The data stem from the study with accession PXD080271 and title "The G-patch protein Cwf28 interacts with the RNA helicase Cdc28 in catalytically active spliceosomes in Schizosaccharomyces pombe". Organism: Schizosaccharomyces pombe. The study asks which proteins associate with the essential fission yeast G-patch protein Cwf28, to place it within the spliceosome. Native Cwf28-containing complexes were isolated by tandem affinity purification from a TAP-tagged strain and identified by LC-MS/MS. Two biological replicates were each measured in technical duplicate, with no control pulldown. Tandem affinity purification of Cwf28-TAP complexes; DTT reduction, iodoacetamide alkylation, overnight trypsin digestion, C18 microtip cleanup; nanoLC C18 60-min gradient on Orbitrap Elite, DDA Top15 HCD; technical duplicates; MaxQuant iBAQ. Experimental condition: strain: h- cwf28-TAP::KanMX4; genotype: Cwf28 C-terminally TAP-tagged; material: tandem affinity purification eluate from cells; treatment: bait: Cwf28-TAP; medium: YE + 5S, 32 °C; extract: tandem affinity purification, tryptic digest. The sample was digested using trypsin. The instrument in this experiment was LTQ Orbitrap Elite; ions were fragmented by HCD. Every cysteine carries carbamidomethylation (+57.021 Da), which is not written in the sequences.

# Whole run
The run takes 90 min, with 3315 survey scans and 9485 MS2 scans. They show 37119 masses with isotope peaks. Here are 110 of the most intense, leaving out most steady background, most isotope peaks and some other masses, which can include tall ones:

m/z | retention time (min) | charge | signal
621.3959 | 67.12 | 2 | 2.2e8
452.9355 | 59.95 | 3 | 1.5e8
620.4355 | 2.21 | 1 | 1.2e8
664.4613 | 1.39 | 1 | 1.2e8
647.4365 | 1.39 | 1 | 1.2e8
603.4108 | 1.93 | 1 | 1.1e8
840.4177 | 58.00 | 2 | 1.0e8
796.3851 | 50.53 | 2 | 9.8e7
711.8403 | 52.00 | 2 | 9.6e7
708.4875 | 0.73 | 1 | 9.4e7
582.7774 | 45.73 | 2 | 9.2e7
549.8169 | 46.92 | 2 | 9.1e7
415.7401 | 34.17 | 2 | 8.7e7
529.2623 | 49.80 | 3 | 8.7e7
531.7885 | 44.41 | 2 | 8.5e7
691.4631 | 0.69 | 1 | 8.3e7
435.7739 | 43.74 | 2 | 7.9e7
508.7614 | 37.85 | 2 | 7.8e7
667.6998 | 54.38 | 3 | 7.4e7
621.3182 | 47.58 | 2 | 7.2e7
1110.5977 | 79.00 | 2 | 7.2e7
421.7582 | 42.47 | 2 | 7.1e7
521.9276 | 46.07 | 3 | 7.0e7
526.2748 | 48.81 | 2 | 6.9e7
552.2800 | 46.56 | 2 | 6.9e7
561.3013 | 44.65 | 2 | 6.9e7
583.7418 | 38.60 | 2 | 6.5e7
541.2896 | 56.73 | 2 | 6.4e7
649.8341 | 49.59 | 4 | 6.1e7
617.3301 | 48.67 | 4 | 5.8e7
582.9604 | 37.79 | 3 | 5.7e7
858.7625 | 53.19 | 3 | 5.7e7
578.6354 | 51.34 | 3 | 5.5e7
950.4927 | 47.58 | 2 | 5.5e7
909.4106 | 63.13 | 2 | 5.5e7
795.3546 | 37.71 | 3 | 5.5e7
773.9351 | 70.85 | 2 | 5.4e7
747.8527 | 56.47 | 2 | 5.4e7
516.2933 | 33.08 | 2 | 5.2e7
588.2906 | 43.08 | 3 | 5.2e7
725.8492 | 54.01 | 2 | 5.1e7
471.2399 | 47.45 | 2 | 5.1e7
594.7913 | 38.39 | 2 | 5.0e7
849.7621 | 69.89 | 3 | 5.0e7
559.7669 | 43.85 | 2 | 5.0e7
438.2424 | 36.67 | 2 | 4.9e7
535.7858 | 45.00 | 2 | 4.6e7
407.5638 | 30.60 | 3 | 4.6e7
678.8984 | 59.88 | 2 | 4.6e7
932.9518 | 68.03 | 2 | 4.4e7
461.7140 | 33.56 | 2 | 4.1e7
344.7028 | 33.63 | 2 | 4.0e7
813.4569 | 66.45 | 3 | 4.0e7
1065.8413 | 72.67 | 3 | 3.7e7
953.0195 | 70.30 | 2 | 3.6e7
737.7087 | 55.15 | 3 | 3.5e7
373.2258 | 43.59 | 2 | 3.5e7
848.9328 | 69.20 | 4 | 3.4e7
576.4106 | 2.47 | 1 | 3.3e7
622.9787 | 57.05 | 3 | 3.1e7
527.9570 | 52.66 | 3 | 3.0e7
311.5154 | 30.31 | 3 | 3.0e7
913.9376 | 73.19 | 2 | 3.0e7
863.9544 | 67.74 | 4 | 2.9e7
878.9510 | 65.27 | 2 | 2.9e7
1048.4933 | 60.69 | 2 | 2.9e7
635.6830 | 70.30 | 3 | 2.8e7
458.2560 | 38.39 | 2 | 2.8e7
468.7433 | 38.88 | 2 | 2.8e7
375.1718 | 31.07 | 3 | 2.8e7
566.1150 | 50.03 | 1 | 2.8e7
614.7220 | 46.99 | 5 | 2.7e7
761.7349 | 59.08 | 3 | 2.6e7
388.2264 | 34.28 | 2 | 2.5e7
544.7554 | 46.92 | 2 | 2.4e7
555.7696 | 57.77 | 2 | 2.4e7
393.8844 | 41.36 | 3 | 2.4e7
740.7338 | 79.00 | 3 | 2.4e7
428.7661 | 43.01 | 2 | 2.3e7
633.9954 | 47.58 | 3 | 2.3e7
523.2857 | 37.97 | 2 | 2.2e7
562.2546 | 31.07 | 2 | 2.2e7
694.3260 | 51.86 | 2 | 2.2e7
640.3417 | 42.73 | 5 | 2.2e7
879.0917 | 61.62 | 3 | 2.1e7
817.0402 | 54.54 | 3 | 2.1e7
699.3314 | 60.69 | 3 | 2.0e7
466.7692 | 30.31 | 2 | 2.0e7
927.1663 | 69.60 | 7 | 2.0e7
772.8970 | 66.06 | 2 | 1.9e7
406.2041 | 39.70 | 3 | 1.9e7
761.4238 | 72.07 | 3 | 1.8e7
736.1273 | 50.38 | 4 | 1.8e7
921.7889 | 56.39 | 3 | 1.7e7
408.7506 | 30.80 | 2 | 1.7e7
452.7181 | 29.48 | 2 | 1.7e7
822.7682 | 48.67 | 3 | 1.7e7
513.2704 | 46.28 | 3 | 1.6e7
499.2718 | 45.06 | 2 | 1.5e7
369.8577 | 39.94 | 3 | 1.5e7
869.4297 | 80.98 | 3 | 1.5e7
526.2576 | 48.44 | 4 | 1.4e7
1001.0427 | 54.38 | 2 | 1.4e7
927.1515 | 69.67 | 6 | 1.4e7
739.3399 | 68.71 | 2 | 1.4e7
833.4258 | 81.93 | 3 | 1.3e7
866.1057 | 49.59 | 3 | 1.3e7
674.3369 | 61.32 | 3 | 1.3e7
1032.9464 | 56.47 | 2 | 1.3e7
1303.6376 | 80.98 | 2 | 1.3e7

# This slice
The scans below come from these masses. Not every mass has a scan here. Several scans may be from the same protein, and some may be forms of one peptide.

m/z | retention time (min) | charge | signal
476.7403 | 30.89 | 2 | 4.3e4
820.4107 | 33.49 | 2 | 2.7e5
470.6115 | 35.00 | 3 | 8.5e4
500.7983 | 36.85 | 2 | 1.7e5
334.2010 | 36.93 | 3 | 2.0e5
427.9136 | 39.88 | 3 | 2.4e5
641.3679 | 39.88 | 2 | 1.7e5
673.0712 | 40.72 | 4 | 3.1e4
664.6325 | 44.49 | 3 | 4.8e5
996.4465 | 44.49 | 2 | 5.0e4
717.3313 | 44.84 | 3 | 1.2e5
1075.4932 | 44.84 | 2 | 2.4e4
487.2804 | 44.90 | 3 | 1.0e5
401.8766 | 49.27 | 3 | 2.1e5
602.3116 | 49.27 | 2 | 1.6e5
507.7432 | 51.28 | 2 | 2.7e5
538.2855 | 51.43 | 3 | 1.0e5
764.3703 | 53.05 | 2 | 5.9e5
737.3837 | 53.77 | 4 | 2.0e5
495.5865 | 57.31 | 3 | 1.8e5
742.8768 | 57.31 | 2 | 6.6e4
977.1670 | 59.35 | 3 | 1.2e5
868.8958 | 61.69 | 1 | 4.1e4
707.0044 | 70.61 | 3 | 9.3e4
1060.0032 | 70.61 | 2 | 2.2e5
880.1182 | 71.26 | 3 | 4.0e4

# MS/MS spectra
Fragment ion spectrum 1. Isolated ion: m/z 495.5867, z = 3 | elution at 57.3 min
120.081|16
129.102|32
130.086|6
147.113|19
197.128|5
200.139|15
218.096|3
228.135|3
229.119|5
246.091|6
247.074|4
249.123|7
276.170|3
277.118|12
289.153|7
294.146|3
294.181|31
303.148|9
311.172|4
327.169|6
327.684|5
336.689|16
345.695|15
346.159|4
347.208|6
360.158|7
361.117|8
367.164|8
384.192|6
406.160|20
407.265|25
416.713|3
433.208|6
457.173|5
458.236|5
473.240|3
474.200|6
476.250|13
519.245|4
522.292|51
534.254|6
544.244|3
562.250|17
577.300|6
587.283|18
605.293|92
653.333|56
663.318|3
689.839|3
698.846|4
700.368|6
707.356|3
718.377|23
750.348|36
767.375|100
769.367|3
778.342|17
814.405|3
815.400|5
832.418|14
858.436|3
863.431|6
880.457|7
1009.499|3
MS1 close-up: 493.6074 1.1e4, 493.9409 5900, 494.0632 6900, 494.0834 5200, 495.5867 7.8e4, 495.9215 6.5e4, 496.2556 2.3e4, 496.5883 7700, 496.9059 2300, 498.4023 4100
Assigned peaks:
y1 +K 147.113
y2 +F 294.181
y3 +L 407.265
y4 +D 522.292
y5 +M 653.333
y5^2 327.169
y6 +N 767.375
y6^2 384.192
y7 +I 880.457
y8 +E 1009.499
y11^2 +KFE 707.356
b2 +AK 200.139
b3 +F 347.208
b4 +E 476.250
b5 +E 605.293
b5^2 303.148
b6 +I 718.377
b7 +N 832.418
b7^2 416.713
y1-H2O 129.102
y1-NH3 130.086
y2-H2O 276.170
y6-NH3 750.348
y7-NH3 863.431
y11-NH3^2 698.846
b4-H2O 458.236
b5-H2O 587.283
b5-H2O^2 294.146
b6-H2O 700.368
b7-H2O 814.405
b7-NH3 815.400
a5 577.300
NM-CO internal 218.096
IN internal 228.135
DL internal 229.119
NM internal 246.091
MD internal 247.074
FE-CO internal 249.123
FE internal 277.118
MDL internal 360.158
NMD internal 361.117
FEE internal 406.160
INMD internal 474.200
FEEI internal 519.245
KFEE internal 534.254
imm(F) 120.081
Potential peptides:
1) AKFEEINMDLFK, probability 0.99

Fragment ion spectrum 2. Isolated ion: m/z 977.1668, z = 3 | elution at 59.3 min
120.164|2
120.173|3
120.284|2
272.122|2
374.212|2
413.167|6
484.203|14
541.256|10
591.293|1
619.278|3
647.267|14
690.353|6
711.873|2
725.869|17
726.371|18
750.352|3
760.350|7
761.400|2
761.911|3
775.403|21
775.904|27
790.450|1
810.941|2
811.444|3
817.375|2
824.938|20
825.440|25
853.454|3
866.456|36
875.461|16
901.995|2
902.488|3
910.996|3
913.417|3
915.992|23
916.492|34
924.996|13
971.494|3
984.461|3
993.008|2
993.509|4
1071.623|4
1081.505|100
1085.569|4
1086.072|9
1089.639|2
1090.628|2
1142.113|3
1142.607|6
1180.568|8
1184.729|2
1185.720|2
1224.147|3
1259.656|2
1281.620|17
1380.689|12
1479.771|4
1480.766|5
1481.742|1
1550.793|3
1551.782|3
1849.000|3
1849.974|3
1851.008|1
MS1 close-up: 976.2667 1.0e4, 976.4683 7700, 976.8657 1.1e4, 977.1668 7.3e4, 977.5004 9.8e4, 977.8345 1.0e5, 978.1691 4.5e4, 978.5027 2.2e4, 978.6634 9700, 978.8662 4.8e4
Assigned peaks:
y3 +AQR 374.212
y6 +FND 750.352
y7 +Y 913.417
y8 +A 984.461
y9 +P 1081.505
y9^2 541.256
y10 +V 1180.568
y11 +T 1281.620
y12 +V 1380.689
y13 +V 1479.771
y14 +A 1550.793
y14^2 775.904
y18^2 993.008
y20^2 +GK 1085.569
y21^2 +L 1142.113
b4 413.167
b5 +A 484.203
b6 +Y 647.267
b7 +L 760.350
b8 +G 817.375
b13^2 690.353
b14^2 +A 725.869
b15^2 +V 775.403
b16^2 +V 824.938
b17^2 +T 875.461
b18^2 +V 924.996
b17-H2O^2 866.456
b18-H2O^2 915.992
precursor-NH3^3 971.494
AEA internal 272.122
b14^2 isotope 726.371
b16^2 isotope 825.440
b18-H2O^2 isotope 916.492
y18^2 isotope 993.509
y20^2 isotope 1086.072
y21^2 isotope 1142.607
y13 isotope 1480.766
Potential peptides:
1) [Gln->pyro-Glu]-QTAEAYLGKPVTHAVVTVPAYFNDAQR, probability 0.99

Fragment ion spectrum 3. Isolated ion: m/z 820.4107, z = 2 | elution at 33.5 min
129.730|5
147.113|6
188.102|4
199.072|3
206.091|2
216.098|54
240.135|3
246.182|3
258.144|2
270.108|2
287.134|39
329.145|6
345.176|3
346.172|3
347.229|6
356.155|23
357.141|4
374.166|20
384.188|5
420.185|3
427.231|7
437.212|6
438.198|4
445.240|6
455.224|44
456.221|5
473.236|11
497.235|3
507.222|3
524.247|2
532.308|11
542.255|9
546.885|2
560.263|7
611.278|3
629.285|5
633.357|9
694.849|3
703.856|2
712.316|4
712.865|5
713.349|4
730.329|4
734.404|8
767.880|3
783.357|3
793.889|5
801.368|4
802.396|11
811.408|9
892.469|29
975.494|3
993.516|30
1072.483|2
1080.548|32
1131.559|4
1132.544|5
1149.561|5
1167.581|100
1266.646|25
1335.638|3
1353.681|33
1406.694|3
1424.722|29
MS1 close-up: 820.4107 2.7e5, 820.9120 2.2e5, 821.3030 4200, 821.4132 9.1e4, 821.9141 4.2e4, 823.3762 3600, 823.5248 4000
Assigned peaks:
y1 +K 147.113
y2 +V 246.182
y3 +T 347.229
y5 +GQ 532.308
y6 +T 633.357
y7 +T 734.404
y9 +AS 892.469
y10 +T 993.516
y11 +S 1080.548
y12 +S 1167.581
y13 +V 1266.646
y14 +S 1353.681
y15 +A 1424.722
y15^2 712.865
b2 +SQ 216.098
b3 +A 287.134
b4 +S 374.166
b5 +V 473.236
b6 +S 560.263
y12-H2O 1149.561
y15-H2O 1406.694
y15-H2O^2 703.856
y16-H2O^2 767.880
b2-NH3 199.072
b3-NH3 270.108
b4-H2O 356.155
b4-NH3 357.141
b5-H2O 455.224
b6-H2O 542.255
b7-H2O 629.285
b8-H2O 730.329
b9-H2O 801.368
a2 188.102
a4 346.172
a5 445.240
precursor-H2O^2 811.408
ASV-H2O internal 240.135
ASV internal 258.144
ASVS internal 345.176
Potential peptides:
1) SQASVSSTASTTGQTVK, probability 0.99

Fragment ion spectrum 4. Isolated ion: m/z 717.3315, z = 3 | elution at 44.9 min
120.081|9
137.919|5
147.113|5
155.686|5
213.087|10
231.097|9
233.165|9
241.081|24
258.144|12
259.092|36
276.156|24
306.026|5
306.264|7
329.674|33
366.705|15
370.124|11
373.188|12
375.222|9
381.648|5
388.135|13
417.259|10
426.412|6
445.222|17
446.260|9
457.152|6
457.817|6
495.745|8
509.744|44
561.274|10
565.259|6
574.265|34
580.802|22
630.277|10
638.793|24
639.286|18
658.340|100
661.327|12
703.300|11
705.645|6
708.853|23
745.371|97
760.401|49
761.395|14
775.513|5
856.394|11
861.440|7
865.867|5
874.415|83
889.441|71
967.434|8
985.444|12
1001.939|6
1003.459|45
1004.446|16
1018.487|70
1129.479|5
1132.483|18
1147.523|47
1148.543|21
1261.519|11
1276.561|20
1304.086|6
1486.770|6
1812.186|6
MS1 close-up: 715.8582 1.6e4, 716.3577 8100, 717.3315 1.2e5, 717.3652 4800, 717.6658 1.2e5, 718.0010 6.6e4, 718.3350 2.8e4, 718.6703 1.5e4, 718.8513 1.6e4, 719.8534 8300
Assigned peaks:
y1 +K 147.113
y2 +E 276.156
y3 +V 375.222
y4 +A 446.260
y6 +PD 658.340
y6^2 329.674
y7 +S 745.371
y7^2 373.188
y8 +E 874.415
y9 +E 1003.459
y10 +E 1132.483
y11 +E 1261.519
y17^2 1001.939
b3 +FLR 417.259
b5 +ED 661.327
b6 +V 760.401
b7 +E 889.441
b7^2 445.222
b8 +E 1018.487
b8^2 509.744
b9 +E 1147.523
b9^2 574.265
b10 +E 1276.561
b10^2 638.793
b11^2 +E 703.300
y2-H2O 258.144
y8-H2O 856.394
y9-H2O 985.444
b9-H2O^2 565.259
b10-NH3^2 630.277
a2 233.165
a7 861.440
PD internal 213.087
EE-CO internal 231.097
EE-H2O internal 241.081
EE internal 259.092
EEE-H2O internal 370.124
EEE internal 388.135
imm(F) 120.081
Potential peptides:
1) FLREDVEEEEESPDAVEK, probability 0.99

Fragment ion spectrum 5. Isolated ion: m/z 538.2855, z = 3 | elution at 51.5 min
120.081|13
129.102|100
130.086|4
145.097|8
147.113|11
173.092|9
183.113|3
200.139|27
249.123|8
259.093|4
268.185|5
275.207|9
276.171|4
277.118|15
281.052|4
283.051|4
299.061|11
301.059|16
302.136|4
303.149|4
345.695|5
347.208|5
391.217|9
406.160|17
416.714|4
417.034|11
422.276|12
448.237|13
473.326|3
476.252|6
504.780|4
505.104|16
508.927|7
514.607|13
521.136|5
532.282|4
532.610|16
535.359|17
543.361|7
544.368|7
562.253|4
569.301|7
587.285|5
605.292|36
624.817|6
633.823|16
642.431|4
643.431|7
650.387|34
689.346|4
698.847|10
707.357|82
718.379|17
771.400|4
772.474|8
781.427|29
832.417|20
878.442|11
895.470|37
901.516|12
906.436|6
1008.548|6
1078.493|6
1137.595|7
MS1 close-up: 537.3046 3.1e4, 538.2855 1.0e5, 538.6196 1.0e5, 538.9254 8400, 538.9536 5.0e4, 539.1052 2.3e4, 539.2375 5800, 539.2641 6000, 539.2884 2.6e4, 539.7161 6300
Against scan 1, this peptide measures about 128.10 Da heavier. The peaks in common include that scan's b3, b4, b5, b5^2, b6, b7, b7^2 and y1. Shifted by that mass, divided by the ion's charge: that scan's y2 to 422.276 (y3 here), y3 to 535.359 (y4 here), y4 to 650.387 (y5 here), y5 to 781.427 (y6 here), y5^2 to 391.217 (y6^2 here).
Assigned peaks:
y1 +K 147.113
y2 +K 275.207
y3 +F 422.276
y4 +L 535.359
y4^2 268.185
y5 +D 650.387
y6 +M 781.427
y6^2 391.217
y7 +N 895.470
y7^2 448.237
y8 +I 1008.548
y8^2 504.780
y9 +E 1137.595
y9^2 569.301
y10^2 +E 633.823
y11^2 +F 707.357
y12^2 +K 771.400
y12^3 514.607
b2 +AK 200.139
b3 +F 347.208
b4 +E 476.252
b5 +E 605.292
b5^2 303.149
b6 +I 718.379
b7 +N 832.417
b7^2 416.714
b9 +MD 1078.493
y1-H2O 129.102
y1-NH3 130.086
y7-NH3 878.442
y10-H2O^2 624.817
y11-NH3^2 698.847
b2-NH3 183.113
b5-H2O 587.285
precursor-H2O^3 532.282
precursor-NH3^3 532.610
FE-CO internal 249.123
EE internal 259.093
KF internal 276.171
FE internal 277.118
FEE internal 406.160
imm(F) 120.081
Potential peptides:
1) AKFEEINMDLFKK, probability 0.99

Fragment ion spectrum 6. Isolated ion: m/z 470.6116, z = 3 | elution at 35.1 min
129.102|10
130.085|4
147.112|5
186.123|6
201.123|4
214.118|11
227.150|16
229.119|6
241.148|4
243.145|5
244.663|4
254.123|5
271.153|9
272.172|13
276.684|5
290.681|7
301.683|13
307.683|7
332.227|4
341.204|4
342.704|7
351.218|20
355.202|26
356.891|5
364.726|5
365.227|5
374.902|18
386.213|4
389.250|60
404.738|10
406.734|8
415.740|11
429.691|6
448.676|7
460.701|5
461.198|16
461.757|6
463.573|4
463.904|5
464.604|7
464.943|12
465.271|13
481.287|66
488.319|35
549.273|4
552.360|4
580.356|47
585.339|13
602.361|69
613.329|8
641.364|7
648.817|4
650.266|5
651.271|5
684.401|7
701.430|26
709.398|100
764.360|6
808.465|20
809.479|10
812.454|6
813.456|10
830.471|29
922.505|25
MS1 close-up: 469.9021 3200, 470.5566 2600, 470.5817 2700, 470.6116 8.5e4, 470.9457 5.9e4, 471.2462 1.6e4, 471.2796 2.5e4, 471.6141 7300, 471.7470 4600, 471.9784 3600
Assigned peaks:
y1 +K 147.112
y3 +GK 332.227
y4 +G 389.250
y5 +V 488.319
y5^2 244.663
y6 +N 602.361
y6^2 301.683
y7 +V 701.430
y7^2 351.218
y8 +E 830.471
y8^2 415.740
y9^2 +V 465.271
b2 +NR 271.153
b4 +PL 481.287
b4^2 241.148
b5 +V 580.356
b5^2 290.681
b6 +E 709.398
b6^2 355.202
b7 +V 808.465
b7^2 404.738
b8 +N 922.505
b8^2 461.757
y1-H2O 129.102
y1-NH3 130.085
y6-NH3 585.339
y7-NH3 684.401
y7-NH3^2 342.704
y8-H2O 812.454
y8-H2O^2 406.734
b2-NH3 254.123
a5 552.360
precursor-H2O^3 464.604
GK internal 186.123
VE-CO internal 201.123
VN internal 214.118
VE internal 229.119
GGK internal 243.145
precursor-H2O^3 isotope 464.943
Potential peptides:
1) NRPLVEVNVGGKK, probability 0.99

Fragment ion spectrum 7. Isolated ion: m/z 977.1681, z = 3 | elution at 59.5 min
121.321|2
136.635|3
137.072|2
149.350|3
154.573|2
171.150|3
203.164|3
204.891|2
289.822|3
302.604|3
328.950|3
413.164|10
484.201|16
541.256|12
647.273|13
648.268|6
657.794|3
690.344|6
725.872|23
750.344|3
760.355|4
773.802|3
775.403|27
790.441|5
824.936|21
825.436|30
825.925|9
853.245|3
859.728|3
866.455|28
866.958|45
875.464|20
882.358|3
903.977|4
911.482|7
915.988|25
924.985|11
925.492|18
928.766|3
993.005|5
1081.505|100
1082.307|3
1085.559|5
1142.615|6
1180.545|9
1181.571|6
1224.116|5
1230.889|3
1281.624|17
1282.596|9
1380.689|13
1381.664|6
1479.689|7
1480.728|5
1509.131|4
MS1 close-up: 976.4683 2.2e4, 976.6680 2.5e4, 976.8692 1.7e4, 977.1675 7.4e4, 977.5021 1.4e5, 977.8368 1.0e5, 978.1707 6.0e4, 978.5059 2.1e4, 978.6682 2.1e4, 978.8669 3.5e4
Same precursor as scan 2 and at about the same time. Recurring here: that scan's b18^2, y6, y9, y9^2, y11, y12, y18^2 and y20^2.
Assigned peaks:
y6 750.344
y9 +PAY 1081.505
y9^2 541.256
y11 +TV 1281.624
y12 +V 1380.689
y18^2 993.005
y20^2 +GK 1085.559
b4 413.164
b5 +A 484.201
b6 +Y 647.273
b7 +L 760.355
b13^2 690.344
b14^2 +A 725.872
b15^2 +V 775.403
b16^2 +V 824.936
b17^2 +T 875.464
b18^2 +V 924.985
b17-H2O^2 866.455
b17-NH3^2 866.958
b18-H2O^2 915.988
b16^2 isotope 825.436
b18^2 isotope 925.492
Potential peptides:
1) [Gln->pyro-Glu]-QTAEAYLGKPVTHAVVTVPAYFNDAQR, probability 0.90

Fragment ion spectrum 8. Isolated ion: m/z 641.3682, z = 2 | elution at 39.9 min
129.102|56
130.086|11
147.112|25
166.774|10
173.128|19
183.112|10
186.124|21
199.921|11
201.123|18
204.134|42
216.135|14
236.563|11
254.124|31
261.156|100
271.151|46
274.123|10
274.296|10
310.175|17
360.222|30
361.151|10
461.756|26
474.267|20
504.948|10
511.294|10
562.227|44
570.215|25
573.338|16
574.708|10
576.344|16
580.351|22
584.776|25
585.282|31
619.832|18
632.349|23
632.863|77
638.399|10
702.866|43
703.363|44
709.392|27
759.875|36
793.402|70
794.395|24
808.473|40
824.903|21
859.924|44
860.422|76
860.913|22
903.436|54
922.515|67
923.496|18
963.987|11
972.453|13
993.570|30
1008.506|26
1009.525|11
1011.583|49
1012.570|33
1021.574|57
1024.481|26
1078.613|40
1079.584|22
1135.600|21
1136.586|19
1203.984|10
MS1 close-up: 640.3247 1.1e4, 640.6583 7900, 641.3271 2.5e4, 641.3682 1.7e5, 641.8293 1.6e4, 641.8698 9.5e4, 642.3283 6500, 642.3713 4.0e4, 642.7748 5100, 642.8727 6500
Against scan 6, the neutral mass is about 128.09 Da lighter. Recurring here: scan 6's b2, b5, b6, b7, b8, b8^2 and y1. Shifted by that mass: that scan's y3 to 204.134 (y2 here), y4 to 261.156 (y3 here), y5 to 360.222 (y4 here), y6 to 474.267 (y5 here), y7 to 573.338 (y6 here).
Assigned peaks:
y1 +K 147.112
y2 +G 204.134
y3 +G 261.156
y4 +V 360.222
y5 +N 474.267
y6 +V 573.338
y10 1011.583
b2 +NR 271.151
b5 +PLV 580.351
b6 +E 709.392
b7 +V 808.473
b8 +N 922.515
b8^2 461.756
b9 +V 1021.574
b9^2 511.294
b10 +G 1078.613
b11 +G 1135.600
y1-H2O 129.102
y1-NH3 130.086
y2-H2O 186.124
y10-H2O 993.570
b2-NH3 254.124
precursor-NH3^2 632.863
Potential peptides:
1) NRPLVEVNVGGK, probability 0.99

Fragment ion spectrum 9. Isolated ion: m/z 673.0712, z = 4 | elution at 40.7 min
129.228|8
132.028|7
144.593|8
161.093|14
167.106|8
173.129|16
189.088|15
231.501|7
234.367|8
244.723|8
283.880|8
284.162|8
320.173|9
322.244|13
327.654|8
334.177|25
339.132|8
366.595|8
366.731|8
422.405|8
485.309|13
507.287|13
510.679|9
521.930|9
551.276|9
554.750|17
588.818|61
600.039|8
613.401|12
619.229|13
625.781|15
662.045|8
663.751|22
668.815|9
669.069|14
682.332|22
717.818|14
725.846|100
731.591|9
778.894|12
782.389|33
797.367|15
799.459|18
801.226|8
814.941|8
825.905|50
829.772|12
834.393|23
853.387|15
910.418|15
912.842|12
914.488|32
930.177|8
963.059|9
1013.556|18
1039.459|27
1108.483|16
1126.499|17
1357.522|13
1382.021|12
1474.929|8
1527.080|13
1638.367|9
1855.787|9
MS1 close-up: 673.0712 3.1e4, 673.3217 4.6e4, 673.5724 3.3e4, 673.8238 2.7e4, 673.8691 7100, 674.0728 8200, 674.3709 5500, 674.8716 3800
Assigned peaks:
y10^2 625.781
y11^2 +L 682.332
y12^2 +S 725.846
y13^2 +I 782.389
y13^3 521.930
y14^2 +S 825.905
y22^3 834.393
b2 +ST 189.088
b9 910.418
b10 +E 1039.459
b11 +S 1126.499
b3-H2O 284.162
b11-H2O 1108.483
b11-H2O^2 554.750
a2 161.093
precursor-NH3^4 668.815
precursor-NH3^4 isotope 669.069
Potential peptides:
1) STLIHGDEGESISLCHGQQEIHNK, probability 0.90

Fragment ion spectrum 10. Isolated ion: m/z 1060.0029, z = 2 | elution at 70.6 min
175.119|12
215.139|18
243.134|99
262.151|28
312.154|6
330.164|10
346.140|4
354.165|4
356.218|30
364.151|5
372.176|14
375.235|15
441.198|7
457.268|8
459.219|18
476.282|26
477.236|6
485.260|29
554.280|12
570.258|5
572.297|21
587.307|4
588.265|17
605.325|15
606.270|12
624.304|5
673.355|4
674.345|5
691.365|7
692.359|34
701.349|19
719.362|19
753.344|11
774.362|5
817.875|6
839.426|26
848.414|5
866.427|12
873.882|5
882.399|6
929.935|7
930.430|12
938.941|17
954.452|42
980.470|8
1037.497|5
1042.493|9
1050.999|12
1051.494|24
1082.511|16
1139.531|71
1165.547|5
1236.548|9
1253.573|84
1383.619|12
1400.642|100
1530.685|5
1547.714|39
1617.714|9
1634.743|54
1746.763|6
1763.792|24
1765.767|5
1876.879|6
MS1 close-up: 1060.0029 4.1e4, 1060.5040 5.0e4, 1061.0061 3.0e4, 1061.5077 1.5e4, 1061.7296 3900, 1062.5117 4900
Assigned peaks:
y1 +R 175.119
y2 +S 262.151
y3 +L 375.235
y4 +T 476.282
y5 +E 605.325
y6 +S 692.359
y7 +F 839.426
y8 +D 954.452
y9 +Q 1082.511
y10 +G 1139.531
y11 +N 1253.573
y12 +F 1400.642
y13 +F 1547.714
y13^2 774.362
y14 +S 1634.743
y14^2 817.875
y15 +E 1763.792
y15^2 882.399
y16 +I 1876.879
y16^2 938.941
b2 +IE 243.134
b3 +I 356.218
b4 +E 485.260
b5 +S 572.297
b6 +F 719.362
b7 +F 866.427
b8 +N 980.470
b9 +G 1037.497
b10 +Q 1165.547
y6-H2O 674.345
y11-NH3 1236.548
y12-NH3 1383.619
y13-NH3 1530.685
y14-NH3 1617.714
y15-NH3 1746.763
y15-NH3^2 873.882
y16-H2O^2 929.935
y16-NH3^2 930.430
b5-H2O 554.280
b6-H2O 701.349
b7-H2O 848.414
a2 215.139
a4 457.268
a6 691.365
precursor-H2O^2 1050.999
precursor-NH3^2 1051.494
IES-H2O internal 312.154
IES internal 330.164
ESF-H2O internal 346.140
EIE-H2O internal 354.165
ESF internal 364.151
EIE internal 372.176
IESF internal 477.236
Potential peptides:
1) IEIESFFNGQDFSETLSR, probability 0.99

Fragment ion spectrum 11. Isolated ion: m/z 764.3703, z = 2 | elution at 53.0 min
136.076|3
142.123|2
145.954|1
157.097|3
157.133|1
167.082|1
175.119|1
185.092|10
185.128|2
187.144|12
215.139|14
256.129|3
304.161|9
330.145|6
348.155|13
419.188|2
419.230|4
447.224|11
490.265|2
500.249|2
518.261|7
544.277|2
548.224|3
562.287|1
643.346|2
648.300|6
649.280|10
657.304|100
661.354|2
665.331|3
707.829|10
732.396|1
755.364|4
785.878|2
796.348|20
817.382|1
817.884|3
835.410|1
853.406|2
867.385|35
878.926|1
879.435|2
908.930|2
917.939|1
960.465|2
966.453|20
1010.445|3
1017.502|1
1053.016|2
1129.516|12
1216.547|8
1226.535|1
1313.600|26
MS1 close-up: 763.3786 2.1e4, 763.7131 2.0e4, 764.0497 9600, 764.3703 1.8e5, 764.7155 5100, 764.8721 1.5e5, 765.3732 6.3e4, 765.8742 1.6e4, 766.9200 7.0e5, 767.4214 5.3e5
Assigned peaks:
y1 +R 175.119
y2 +E 304.161
y3 +D 419.188
y5 +TE 649.280
y6 +F 796.348
y7 +A 867.385
y8 +V 966.453
y9 +Y 1129.516
y10 +S 1216.547
y11 +P 1313.600
y11^2 657.304
y12^2 +T 707.829
b2 +IT 215.139
b5 +PSY 562.287
b6 +V 661.354
b7 +A 732.396
y11-H2O^2 648.300
b5-H2O 544.277
b6-H2O 643.346
a2 187.144
precursor-H2O^2 755.364
PS-CO internal 157.097
PS-H2O internal 167.082
PS internal 185.092
PSY-H2O internal 330.145
PSY internal 348.155
VAFT internal 419.230
PSYV internal 447.224
PSYVA internal 518.261
PSYVAF internal 665.331
imm(Y) 136.076
Potential peptides:
1) ITPSYVAFTEDER, probability 0.99

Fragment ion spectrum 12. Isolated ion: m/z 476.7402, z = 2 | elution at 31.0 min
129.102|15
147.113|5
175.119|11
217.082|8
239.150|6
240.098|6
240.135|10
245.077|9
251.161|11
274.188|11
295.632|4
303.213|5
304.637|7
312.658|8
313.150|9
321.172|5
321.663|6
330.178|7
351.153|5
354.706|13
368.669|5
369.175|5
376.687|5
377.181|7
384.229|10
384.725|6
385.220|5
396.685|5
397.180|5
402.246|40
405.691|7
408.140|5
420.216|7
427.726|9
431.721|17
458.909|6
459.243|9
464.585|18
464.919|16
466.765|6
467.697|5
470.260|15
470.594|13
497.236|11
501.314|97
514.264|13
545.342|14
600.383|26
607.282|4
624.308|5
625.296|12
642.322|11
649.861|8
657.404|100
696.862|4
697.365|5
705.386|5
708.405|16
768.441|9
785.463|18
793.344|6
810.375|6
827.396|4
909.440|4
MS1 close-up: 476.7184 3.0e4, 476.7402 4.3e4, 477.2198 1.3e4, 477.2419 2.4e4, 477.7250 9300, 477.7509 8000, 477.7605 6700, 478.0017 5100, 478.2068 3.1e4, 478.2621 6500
Assigned peaks:
y1 +R 175.119
y2 +K 303.213
y4 +IE 545.342
y5 +Y 708.405
y5^2 354.706
b2 +DE 245.077
b3 +Y 408.140
a2 217.082
Potential peptides:
1) DEYIEKR, probability 0.80
Further peaks fit a co-eluting peptide: QKEQQQGVVQVR (3+, m/z 476.26): y2 274.188, y3 402.246, y4 501.314, b4 514.264, y5 600.383, b5 642.322, y6 657.404, y7 785.463, b7 827.396

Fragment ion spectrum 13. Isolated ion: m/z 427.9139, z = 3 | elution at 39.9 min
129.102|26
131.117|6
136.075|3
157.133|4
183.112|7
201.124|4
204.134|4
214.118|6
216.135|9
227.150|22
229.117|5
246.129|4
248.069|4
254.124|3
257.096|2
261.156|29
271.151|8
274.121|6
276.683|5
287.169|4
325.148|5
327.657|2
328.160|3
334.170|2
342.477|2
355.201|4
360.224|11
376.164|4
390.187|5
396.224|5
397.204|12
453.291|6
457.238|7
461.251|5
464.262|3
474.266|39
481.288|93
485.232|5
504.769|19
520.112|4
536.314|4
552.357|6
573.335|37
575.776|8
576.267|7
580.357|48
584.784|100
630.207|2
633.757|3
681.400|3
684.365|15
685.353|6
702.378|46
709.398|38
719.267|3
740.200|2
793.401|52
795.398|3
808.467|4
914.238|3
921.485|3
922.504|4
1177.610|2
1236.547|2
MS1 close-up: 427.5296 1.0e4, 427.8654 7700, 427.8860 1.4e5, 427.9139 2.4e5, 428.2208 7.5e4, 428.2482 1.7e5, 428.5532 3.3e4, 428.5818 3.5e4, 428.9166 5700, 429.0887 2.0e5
Same neutral mass as scan 8, at another charge and at about the same time. Shared peaks include that scan's b6, b7, b8, y2, y3, y4, y5 and y6.
Assigned peaks:
y2 +GK 204.134
y3 +G 261.156
y4 +V 360.224
y5 +N 474.266
y6 +V 573.335
y6^2 287.169
y7 +E 702.378
b2 +NR 271.151
b4 +PL 481.288
b5 +V 580.357
b6 +E 709.398
b6^2 355.201
b7 +V 808.467
b8 +N 922.504
y1-H2O 129.102
y5-NH3 457.238
y7-H2O 684.365
y7-NH3 685.353
b2-NH3 254.124
b4-NH3 464.262
b7-NH3^2 396.224
a4 453.291
a5 552.357
a6 681.400
VE-CO internal 201.124
VN internal 214.118
VE internal 229.117
NVGG internal 328.160
Potential peptides:
1) NRPLVEVNVGGK, probability 0.99

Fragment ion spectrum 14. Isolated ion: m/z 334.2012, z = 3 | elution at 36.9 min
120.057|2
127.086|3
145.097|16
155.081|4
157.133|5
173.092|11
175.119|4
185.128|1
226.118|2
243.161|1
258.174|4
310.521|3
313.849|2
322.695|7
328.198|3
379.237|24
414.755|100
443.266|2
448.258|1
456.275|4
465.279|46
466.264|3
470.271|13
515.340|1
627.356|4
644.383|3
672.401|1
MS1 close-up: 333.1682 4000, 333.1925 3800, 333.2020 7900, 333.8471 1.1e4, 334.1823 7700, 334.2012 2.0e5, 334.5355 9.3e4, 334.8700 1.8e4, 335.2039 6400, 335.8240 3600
Assigned peaks:
y1 +R 175.119
y4 +ALR 515.340
y4^2 258.174
y5 +E 644.383
y5^2 322.695
y6^2 +I 379.237
y7^2 +A 414.755
y8^2 +T 465.279
y8^3 310.521
b2 +AT 173.092
y5-NH3 627.356
y8-H2O^2 456.275
b2-H2O 155.081
b3-H2O 226.118
a2 145.097
precursor-H2O^3 328.198
AI-CO internal 157.133
AI internal 185.128
EALR internal 470.271
Potential peptides:
1) ATAIEALRR, probability 0.99

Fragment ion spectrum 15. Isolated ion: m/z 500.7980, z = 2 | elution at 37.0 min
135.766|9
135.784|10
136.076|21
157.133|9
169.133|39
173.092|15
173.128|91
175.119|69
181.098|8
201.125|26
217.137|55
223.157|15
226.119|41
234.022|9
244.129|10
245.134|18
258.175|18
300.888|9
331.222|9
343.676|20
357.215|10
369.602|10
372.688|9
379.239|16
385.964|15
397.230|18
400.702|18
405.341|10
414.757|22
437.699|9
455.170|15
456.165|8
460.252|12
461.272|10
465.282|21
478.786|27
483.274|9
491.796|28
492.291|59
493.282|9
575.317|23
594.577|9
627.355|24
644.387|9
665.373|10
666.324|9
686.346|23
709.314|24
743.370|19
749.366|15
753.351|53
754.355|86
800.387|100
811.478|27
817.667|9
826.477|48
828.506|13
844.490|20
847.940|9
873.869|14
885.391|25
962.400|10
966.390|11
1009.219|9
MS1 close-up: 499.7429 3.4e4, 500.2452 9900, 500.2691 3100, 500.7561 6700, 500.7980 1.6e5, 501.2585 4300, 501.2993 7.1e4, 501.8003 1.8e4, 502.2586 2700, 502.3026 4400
The same neutral mass as scan 14, in a different charge state and at about the same time. The peaks in common include scan 14's b2, y1, y4^2, y5, y6^2, y7^2 and y8^2.
Assigned peaks:
y1 +R 175.119
y2 +R 331.222
y4^2 +AL 258.175
y5 +E 644.387
y6^2 +I 379.239
y7 +A 828.506
y7^2 414.757
y8^2 +T 465.282
b2 +AT 173.092
b3 +A 244.129
b4 +I 357.215
b8 826.477
y5-NH3 627.355
y7-NH3 811.478
b3-H2O 226.119
precursor-H2O^2 491.796
precursor-NH3^2 492.291
Potential peptides:
1) ATAIEALRR, probability 0.99
Further peaks fit a co-eluting peptide: SLGGPEGEVR (2+, m/z 500.76): b2 201.125, y4 460.252, y6 686.346, y7 743.370, y8 800.387

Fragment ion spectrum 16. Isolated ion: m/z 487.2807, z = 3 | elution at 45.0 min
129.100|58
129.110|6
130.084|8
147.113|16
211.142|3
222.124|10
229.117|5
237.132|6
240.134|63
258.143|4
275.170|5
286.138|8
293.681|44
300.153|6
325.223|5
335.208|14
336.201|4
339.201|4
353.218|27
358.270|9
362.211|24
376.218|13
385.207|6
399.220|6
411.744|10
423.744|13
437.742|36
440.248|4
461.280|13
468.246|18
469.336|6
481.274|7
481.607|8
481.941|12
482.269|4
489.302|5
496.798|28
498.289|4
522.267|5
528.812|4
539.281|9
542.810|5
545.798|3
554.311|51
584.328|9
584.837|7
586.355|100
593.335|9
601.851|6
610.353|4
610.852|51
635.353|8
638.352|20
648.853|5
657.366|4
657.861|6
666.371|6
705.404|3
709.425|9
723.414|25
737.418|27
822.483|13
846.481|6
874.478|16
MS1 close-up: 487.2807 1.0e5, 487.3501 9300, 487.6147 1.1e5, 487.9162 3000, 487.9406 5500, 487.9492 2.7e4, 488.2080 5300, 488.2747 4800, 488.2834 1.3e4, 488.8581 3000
Assigned peaks:
y1 +K 147.113
y2 +Q 275.170
y3 +T 376.218
y4 +I 489.302
y5 +P 586.355
y5^2 293.681
y6 +H 723.414
y6^2 362.211
y7 +V 822.483
y7^2 411.744
y8^2 +V 461.280
y9^2 +A 496.798
y10^2 +D 554.311
y11^2 +L 610.852
b2 +[Gln->pyro-Glu]-QK 240.134
b3 +L 353.218
b4 +D 468.246
b5 +A 539.281
b6 +V 638.352
b7 +V 737.418
b8 +H 874.478
b8^2 437.742
b10^2 +PI 542.810
b11^2 +T 593.335
b12^2 +Q 657.366
y1-NH3 130.084
y2-NH3 258.143
y6-H2O 705.404
y10-NH3^2 545.798
y11-H2O^2 601.851
b2-H2O 222.124
b3-H2O 335.208
b11-H2O^2 584.328
b12-NH3^2 648.853
a3 325.223
a4 440.248
a6 610.353
a7 709.425
a8 846.481
precursor-H2O^3 481.274
precursor-NH3^3 481.607
PI internal 211.142
LD internal 229.117
VH internal 237.132
DAV internal 286.138
LDA internal 300.153
VVH internal 336.201
DAVV internal 385.207
LDAV internal 399.220
precursor-NH3^3 isotope 481.941
Potential peptides:
1) [Gln->pyro-Glu]-QKLDAVVHPITQK, probability 0.99

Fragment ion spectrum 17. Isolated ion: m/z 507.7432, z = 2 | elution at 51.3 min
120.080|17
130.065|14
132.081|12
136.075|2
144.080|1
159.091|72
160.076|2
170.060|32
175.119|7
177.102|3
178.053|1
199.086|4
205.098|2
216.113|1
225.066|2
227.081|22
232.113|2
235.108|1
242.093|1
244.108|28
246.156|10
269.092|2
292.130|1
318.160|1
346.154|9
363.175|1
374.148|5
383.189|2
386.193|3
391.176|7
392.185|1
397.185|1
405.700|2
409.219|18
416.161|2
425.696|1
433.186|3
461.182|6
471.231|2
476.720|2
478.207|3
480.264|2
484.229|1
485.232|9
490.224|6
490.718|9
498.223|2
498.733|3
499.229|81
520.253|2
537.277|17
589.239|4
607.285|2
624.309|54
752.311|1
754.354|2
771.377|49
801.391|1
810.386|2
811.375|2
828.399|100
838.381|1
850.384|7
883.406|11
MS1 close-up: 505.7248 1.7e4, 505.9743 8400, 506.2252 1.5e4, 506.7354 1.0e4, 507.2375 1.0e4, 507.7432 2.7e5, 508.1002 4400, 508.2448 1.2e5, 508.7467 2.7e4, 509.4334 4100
Assigned peaks:
y1 +R 175.119
y2 +A 246.156
y3 +Y 409.219
y4 +Q 537.277
y5 +S 624.309
y6 +F 771.377
y6^2 386.193
y7 +G 828.399
b2 +WG 244.108
b3 +F 391.176
b4 +S 478.207
y4-NH3 520.253
y5-NH3 607.285
y6-NH3 754.354
y7-H2O 810.386
y7-NH3 811.375
y7-H2O^2 405.700
b5-NH3 589.239
a2 216.113
precursor-H2O^2 498.733
precursor-NH3^2 499.229
GF-CO internal 177.102
GF internal 205.098
FS internal 235.108
QY internal 292.130
imm(F) 120.080
imm(Y) 136.075
imm(W) 159.091
Potential peptides:
1) WGFSQYAR, probability 0.99

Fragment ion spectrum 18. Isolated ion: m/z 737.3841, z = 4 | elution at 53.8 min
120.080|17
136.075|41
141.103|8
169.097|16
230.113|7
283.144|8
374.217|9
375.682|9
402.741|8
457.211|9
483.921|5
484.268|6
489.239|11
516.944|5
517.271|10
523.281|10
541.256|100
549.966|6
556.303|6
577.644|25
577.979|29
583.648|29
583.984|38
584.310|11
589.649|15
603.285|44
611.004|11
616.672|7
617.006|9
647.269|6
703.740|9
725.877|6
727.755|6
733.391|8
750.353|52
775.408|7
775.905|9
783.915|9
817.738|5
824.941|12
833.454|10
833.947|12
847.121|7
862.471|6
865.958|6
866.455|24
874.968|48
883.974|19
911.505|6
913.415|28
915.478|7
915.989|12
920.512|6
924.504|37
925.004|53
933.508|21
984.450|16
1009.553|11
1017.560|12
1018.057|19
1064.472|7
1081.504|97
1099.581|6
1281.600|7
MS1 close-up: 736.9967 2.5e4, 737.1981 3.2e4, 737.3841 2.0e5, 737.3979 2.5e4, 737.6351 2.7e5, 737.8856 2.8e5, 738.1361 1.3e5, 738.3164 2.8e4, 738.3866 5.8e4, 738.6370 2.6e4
Compared with scan 7, the neutral mass is about 17.02 Da heavier. Shared peaks include that scan's y6, y9 and y9^2. Moved by the same mass, divided by the ion's charge: scan 7's b15^2 to 783.915, b16^2 to 833.454, b17^2 to 883.974, b18^2 to 933.508.
Assigned peaks:
y3 +AQR 374.217
y4 +D 489.239
y5 +N 603.285
y6 +F 750.353
y6^2 375.682
y7 +Y 913.415
y7^2 457.211
y8 +A 984.450
y9 +P 1081.504
y9^2 541.256
y14^2 775.905
b2 +QT 230.113
b15^2 783.915
b16^2 +V 833.454
b17^2 +T 883.974
b17^3 589.649
b18^2 +V 933.508
b20^2 +PA 1017.560
y9-NH3 1064.472
b3-H2O 283.144
b6-NH3 647.269
b14-NH3^2 725.877
b15-NH3^2 775.408
b16-NH3^2 824.941
b17-H2O^2 874.968
b18-H2O^2 924.504
b18-NH3^2 925.004
PA-CO internal 141.103
PA internal 169.097
imm(F) 120.080
imm(Y) 136.075
b20^2 isotope 1018.057
Potential peptides:
1) QTAEAYLGKPVTHAVVTVPAYFNDAQR, probability 0.90

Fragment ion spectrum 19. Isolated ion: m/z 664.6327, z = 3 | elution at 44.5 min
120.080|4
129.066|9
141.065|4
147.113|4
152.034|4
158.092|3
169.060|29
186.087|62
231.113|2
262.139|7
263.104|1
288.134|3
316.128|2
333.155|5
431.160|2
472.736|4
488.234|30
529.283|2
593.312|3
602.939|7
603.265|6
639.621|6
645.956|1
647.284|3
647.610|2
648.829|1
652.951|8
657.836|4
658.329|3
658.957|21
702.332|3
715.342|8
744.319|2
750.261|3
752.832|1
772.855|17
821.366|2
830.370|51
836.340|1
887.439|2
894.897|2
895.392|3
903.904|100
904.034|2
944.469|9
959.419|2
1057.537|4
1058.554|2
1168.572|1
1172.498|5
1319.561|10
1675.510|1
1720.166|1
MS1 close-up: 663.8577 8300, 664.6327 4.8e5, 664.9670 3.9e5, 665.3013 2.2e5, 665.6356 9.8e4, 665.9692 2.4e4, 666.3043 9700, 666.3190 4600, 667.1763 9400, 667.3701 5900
Assigned peaks:
y1 +K 147.113
y2 +D 262.139
y4 +PE 488.234
y5 +D 603.265
y6 +V 702.332
y8 +GK 887.439
y9 +G 944.469
y9^2 472.736
y10 +L 1057.537
y10^2 529.283
y11^2 +Q 593.312
y12^2 +E 657.836
y13^2 +D 715.342
y14^2 +D 772.855
y15^2 +D 830.370
y16^2 +F 903.904
y16^3 602.939
b2 +GQ 186.087
b3 +F 333.155
b14^2 752.832
y11-NH3 1168.572
y12-H2O^2 648.829
y15-H2O^2 821.366
y16-H2O^2 894.897
y16-NH3^2 895.392
y17-NH3^2 959.419
b2-NH3 169.060
b3-NH3 316.128
b4-NH3 431.160
b14-NH3^2 744.319
a2 158.092
precursor-NH3^3 658.957
FD internal 263.104
imm(F) 120.080
Potential peptides:
1) GQFDDDEQLGGKVDPEDK, probability 0.99

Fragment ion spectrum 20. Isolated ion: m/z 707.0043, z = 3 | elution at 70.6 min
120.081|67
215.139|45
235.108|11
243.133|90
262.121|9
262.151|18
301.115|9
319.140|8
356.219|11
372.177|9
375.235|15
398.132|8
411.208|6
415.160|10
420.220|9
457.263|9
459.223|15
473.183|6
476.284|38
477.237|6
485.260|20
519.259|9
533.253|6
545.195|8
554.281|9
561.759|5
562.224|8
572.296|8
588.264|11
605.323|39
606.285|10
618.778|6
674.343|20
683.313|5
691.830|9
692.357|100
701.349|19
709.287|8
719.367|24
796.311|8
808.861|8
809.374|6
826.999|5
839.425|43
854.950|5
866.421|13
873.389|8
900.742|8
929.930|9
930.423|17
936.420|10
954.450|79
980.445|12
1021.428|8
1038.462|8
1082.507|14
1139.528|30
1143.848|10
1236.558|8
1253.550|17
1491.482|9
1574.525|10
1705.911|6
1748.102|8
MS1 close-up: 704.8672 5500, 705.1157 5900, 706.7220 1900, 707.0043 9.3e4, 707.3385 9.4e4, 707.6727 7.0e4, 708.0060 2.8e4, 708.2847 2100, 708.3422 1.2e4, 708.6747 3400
Same neutral mass as scan 10, at another charge and at about the same time. The peaks in common include scan 10's y3, y4, y5, y6, y7, y8, y9 and y10.
Assigned peaks:
y2 +SR 262.151
y3 +L 375.235
y4 +T 476.284
y5 +E 605.323
y6 +S 692.357
y7 +F 839.425
y7^2 420.220
y8 +D 954.450
y9 +Q 1082.507
y10 +G 1139.528
b2 +IE 243.133
b3 +I 356.219
b4 +E 485.260
b5 +S 572.296
b6 +F 719.367
b7 +F 866.421
y6-H2O 674.343
y7-H2O^2 411.208
y9-NH3^2 533.253
y10-NH3^2 561.759
y11-NH3 1236.558
y11-NH3^2 618.778
y12-H2O^2 691.830
y14-H2O^2 808.861
y14-NH3^2 809.374
y15-H2O^2 873.389
y16-H2O^2 929.930
y16-NH3^2 930.423
b5-H2O 554.281
b6-H2O 701.349
a2 215.139
a4 457.263
SF internal 235.108
FN internal 262.121
GQD internal 301.115
FNG internal 319.140
EIE internal 372.177
NGQD internal 415.160
IESF internal 477.237
imm(F) 120.081
Potential peptides:
1) IEIESFFNGQDFSETLSR, probability 0.99

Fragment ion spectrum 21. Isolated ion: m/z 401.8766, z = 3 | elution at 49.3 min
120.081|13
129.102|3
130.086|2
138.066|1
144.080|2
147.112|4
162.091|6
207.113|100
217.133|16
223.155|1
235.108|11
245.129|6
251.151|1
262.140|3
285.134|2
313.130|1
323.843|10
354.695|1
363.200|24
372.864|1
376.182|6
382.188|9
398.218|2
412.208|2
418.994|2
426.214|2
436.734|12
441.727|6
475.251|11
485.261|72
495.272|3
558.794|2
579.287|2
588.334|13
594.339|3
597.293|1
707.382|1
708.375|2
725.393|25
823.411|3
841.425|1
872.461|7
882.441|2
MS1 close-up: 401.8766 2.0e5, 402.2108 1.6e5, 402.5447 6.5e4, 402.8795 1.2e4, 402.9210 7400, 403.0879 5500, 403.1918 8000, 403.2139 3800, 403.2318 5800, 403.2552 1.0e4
Assigned peaks:
y1 +K 147.112
y2 +D 262.140
y3 +N 376.182
y4 +V 475.251
y5 +I 588.334
y6 +H 725.393
y6^2 363.200
y7 +F 872.461
y7^2 436.734
y8^2 +P 485.261
y8^3 323.843
y9^2 +F 558.794
y9^3 372.864
b2 +SF 235.108
y1-H2O 129.102
y1-NH3 130.086
y6-H2O 707.382
a2 207.113
FP-CO internal 217.133
HI-CO internal 223.155
FP internal 245.129
HI internal 251.151
FH internal 285.134
PFH internal 382.188
FHI internal 398.218
PFHI internal 495.272
PFHIV internal 594.339
imm(F) 120.081
Potential peptides:
1) SFPFHIVNDK, probability 0.99

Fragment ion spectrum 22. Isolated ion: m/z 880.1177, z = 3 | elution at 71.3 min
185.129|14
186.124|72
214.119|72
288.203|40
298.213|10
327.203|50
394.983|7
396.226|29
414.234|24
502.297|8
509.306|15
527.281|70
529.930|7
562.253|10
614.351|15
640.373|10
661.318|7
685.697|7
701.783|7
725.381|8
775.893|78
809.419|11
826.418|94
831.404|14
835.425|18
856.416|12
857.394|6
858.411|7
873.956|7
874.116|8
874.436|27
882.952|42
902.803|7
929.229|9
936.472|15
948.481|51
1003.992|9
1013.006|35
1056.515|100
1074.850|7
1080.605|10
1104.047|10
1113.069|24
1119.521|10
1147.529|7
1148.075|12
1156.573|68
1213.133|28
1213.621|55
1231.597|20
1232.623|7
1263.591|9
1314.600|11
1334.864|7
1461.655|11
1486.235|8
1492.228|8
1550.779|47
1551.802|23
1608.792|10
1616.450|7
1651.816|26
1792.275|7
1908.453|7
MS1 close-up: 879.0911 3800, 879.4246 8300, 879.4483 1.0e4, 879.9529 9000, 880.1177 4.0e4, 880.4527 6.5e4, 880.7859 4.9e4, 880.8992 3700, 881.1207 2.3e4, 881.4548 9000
Assigned peaks:
y2 +IR 288.203
y4 +VD 502.297
y10 1080.605
y14 1550.779
y14^2 775.893
y15 +T 1651.816
y15^2 826.418
y16^2 +I 882.952
y17^2 +M 948.481
y18^2 +E 1013.006
y19^2 +S 1056.515
y20^2 +L 1113.069
y21^2 +S 1156.573
b2 +NV 214.119
b3 +L 327.203
b4 +S 414.234
b6 +LS 614.351
b8 +EM 874.436
b23^2 1232.623
y16-H2O^2 873.956
y20-H2O^2 1104.047
b4-H2O 396.226
b5-H2O 509.306
b7-H2O 725.381
b8-H2O 856.416
a2 186.124
precursor-H2O^3 874.116
AL internal 185.129
Potential peptides:
1) NVLSLSEMITPEDEGALSHLVDIR, probability 0.99

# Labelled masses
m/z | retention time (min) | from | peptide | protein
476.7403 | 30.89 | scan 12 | DEYIEKR (uncertain) | rpl1001 (or a close relative), if the peptide is right
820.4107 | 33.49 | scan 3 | SQASVSSTASTTGQTVK | nxt3
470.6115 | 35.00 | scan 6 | NRPLVEVNVGGKK | bip1
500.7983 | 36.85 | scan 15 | ATAIEALRR | rpl1001 (or a close relative)
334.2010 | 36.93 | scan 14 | ATAIEALRR | rpl1001 (or a close relative)
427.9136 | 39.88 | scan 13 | NRPLVEVNVGGK | bip1
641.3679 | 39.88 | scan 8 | NRPLVEVNVGGK | bip1
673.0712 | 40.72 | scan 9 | STLIHGDEGESISLCHGQQEIHNK | nxt3
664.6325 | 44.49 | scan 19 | GQFDDDEQLGGKVDPEDK | bip1
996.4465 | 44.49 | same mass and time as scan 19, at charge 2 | GQFDDDEQLGGKVDPEDK | bip1
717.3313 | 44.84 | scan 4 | FLREDVEEEEESPDAVEK | nxt3
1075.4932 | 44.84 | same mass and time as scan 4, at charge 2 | FLREDVEEEEESPDAVEK | nxt3
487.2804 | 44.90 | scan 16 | [Gln->pyro-Glu]-QKLDAVVHPITQK | bip1
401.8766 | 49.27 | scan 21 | SFPFHIVNDK | bip1
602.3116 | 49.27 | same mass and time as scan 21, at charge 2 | SFPFHIVNDK | bip1
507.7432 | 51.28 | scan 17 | WGFSQYAR | rpl1001 (or a close relative)
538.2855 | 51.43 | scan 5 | AKFEEINMDLFKK | bip1
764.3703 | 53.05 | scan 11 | ITPSYVAFTEDER | bip1
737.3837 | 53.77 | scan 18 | QTAEAYLGKPVTHAVVTVPAYFNDAQR | bip1
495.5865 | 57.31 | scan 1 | AKFEEINMDLFK | bip1
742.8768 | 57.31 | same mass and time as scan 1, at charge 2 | AKFEEINMDLFK | bip1
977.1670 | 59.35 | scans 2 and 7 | [Gln->pyro-Glu]-QTAEAYLGKPVTHAVVTVPAYFNDAQR | bip1
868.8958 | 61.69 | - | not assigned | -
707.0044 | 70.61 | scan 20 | IEIESFFNGQDFSETLSR | bip1
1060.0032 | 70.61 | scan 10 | IEIESFFNGQDFSETLSR | bip1
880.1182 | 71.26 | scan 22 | NVLSLSEMITPEDEGALSHLVDIR | SPCC364.06

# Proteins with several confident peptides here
- Scans 1, 2, 5, 6, 7, 8, 10, 11, 13, 16, 18, 19, 20 and 21: 10 peptides of Endoplasmic reticulum chaperone BiP (bip1, P36604). These scans cover residues 68-80, 120-142, 160-186, 312-342, 579-596 and 627-639 of its 663 residues.
- Scans 3, 4 and 9: 3 peptides of Putative G3BP-like protein (nxt3, O94260). These scans cover residues 45-68, 134-151 and 276-292 of its 434 residues.
- Scans 14, 15 and 17: 2 peptides of Large ribosomal subunit protein uL16A (rpl1001, Q09127). These scans cover residues 146-154 and 171-178 of its 221 residues. Each could also come from a close relative. Scan 12 may belong here too.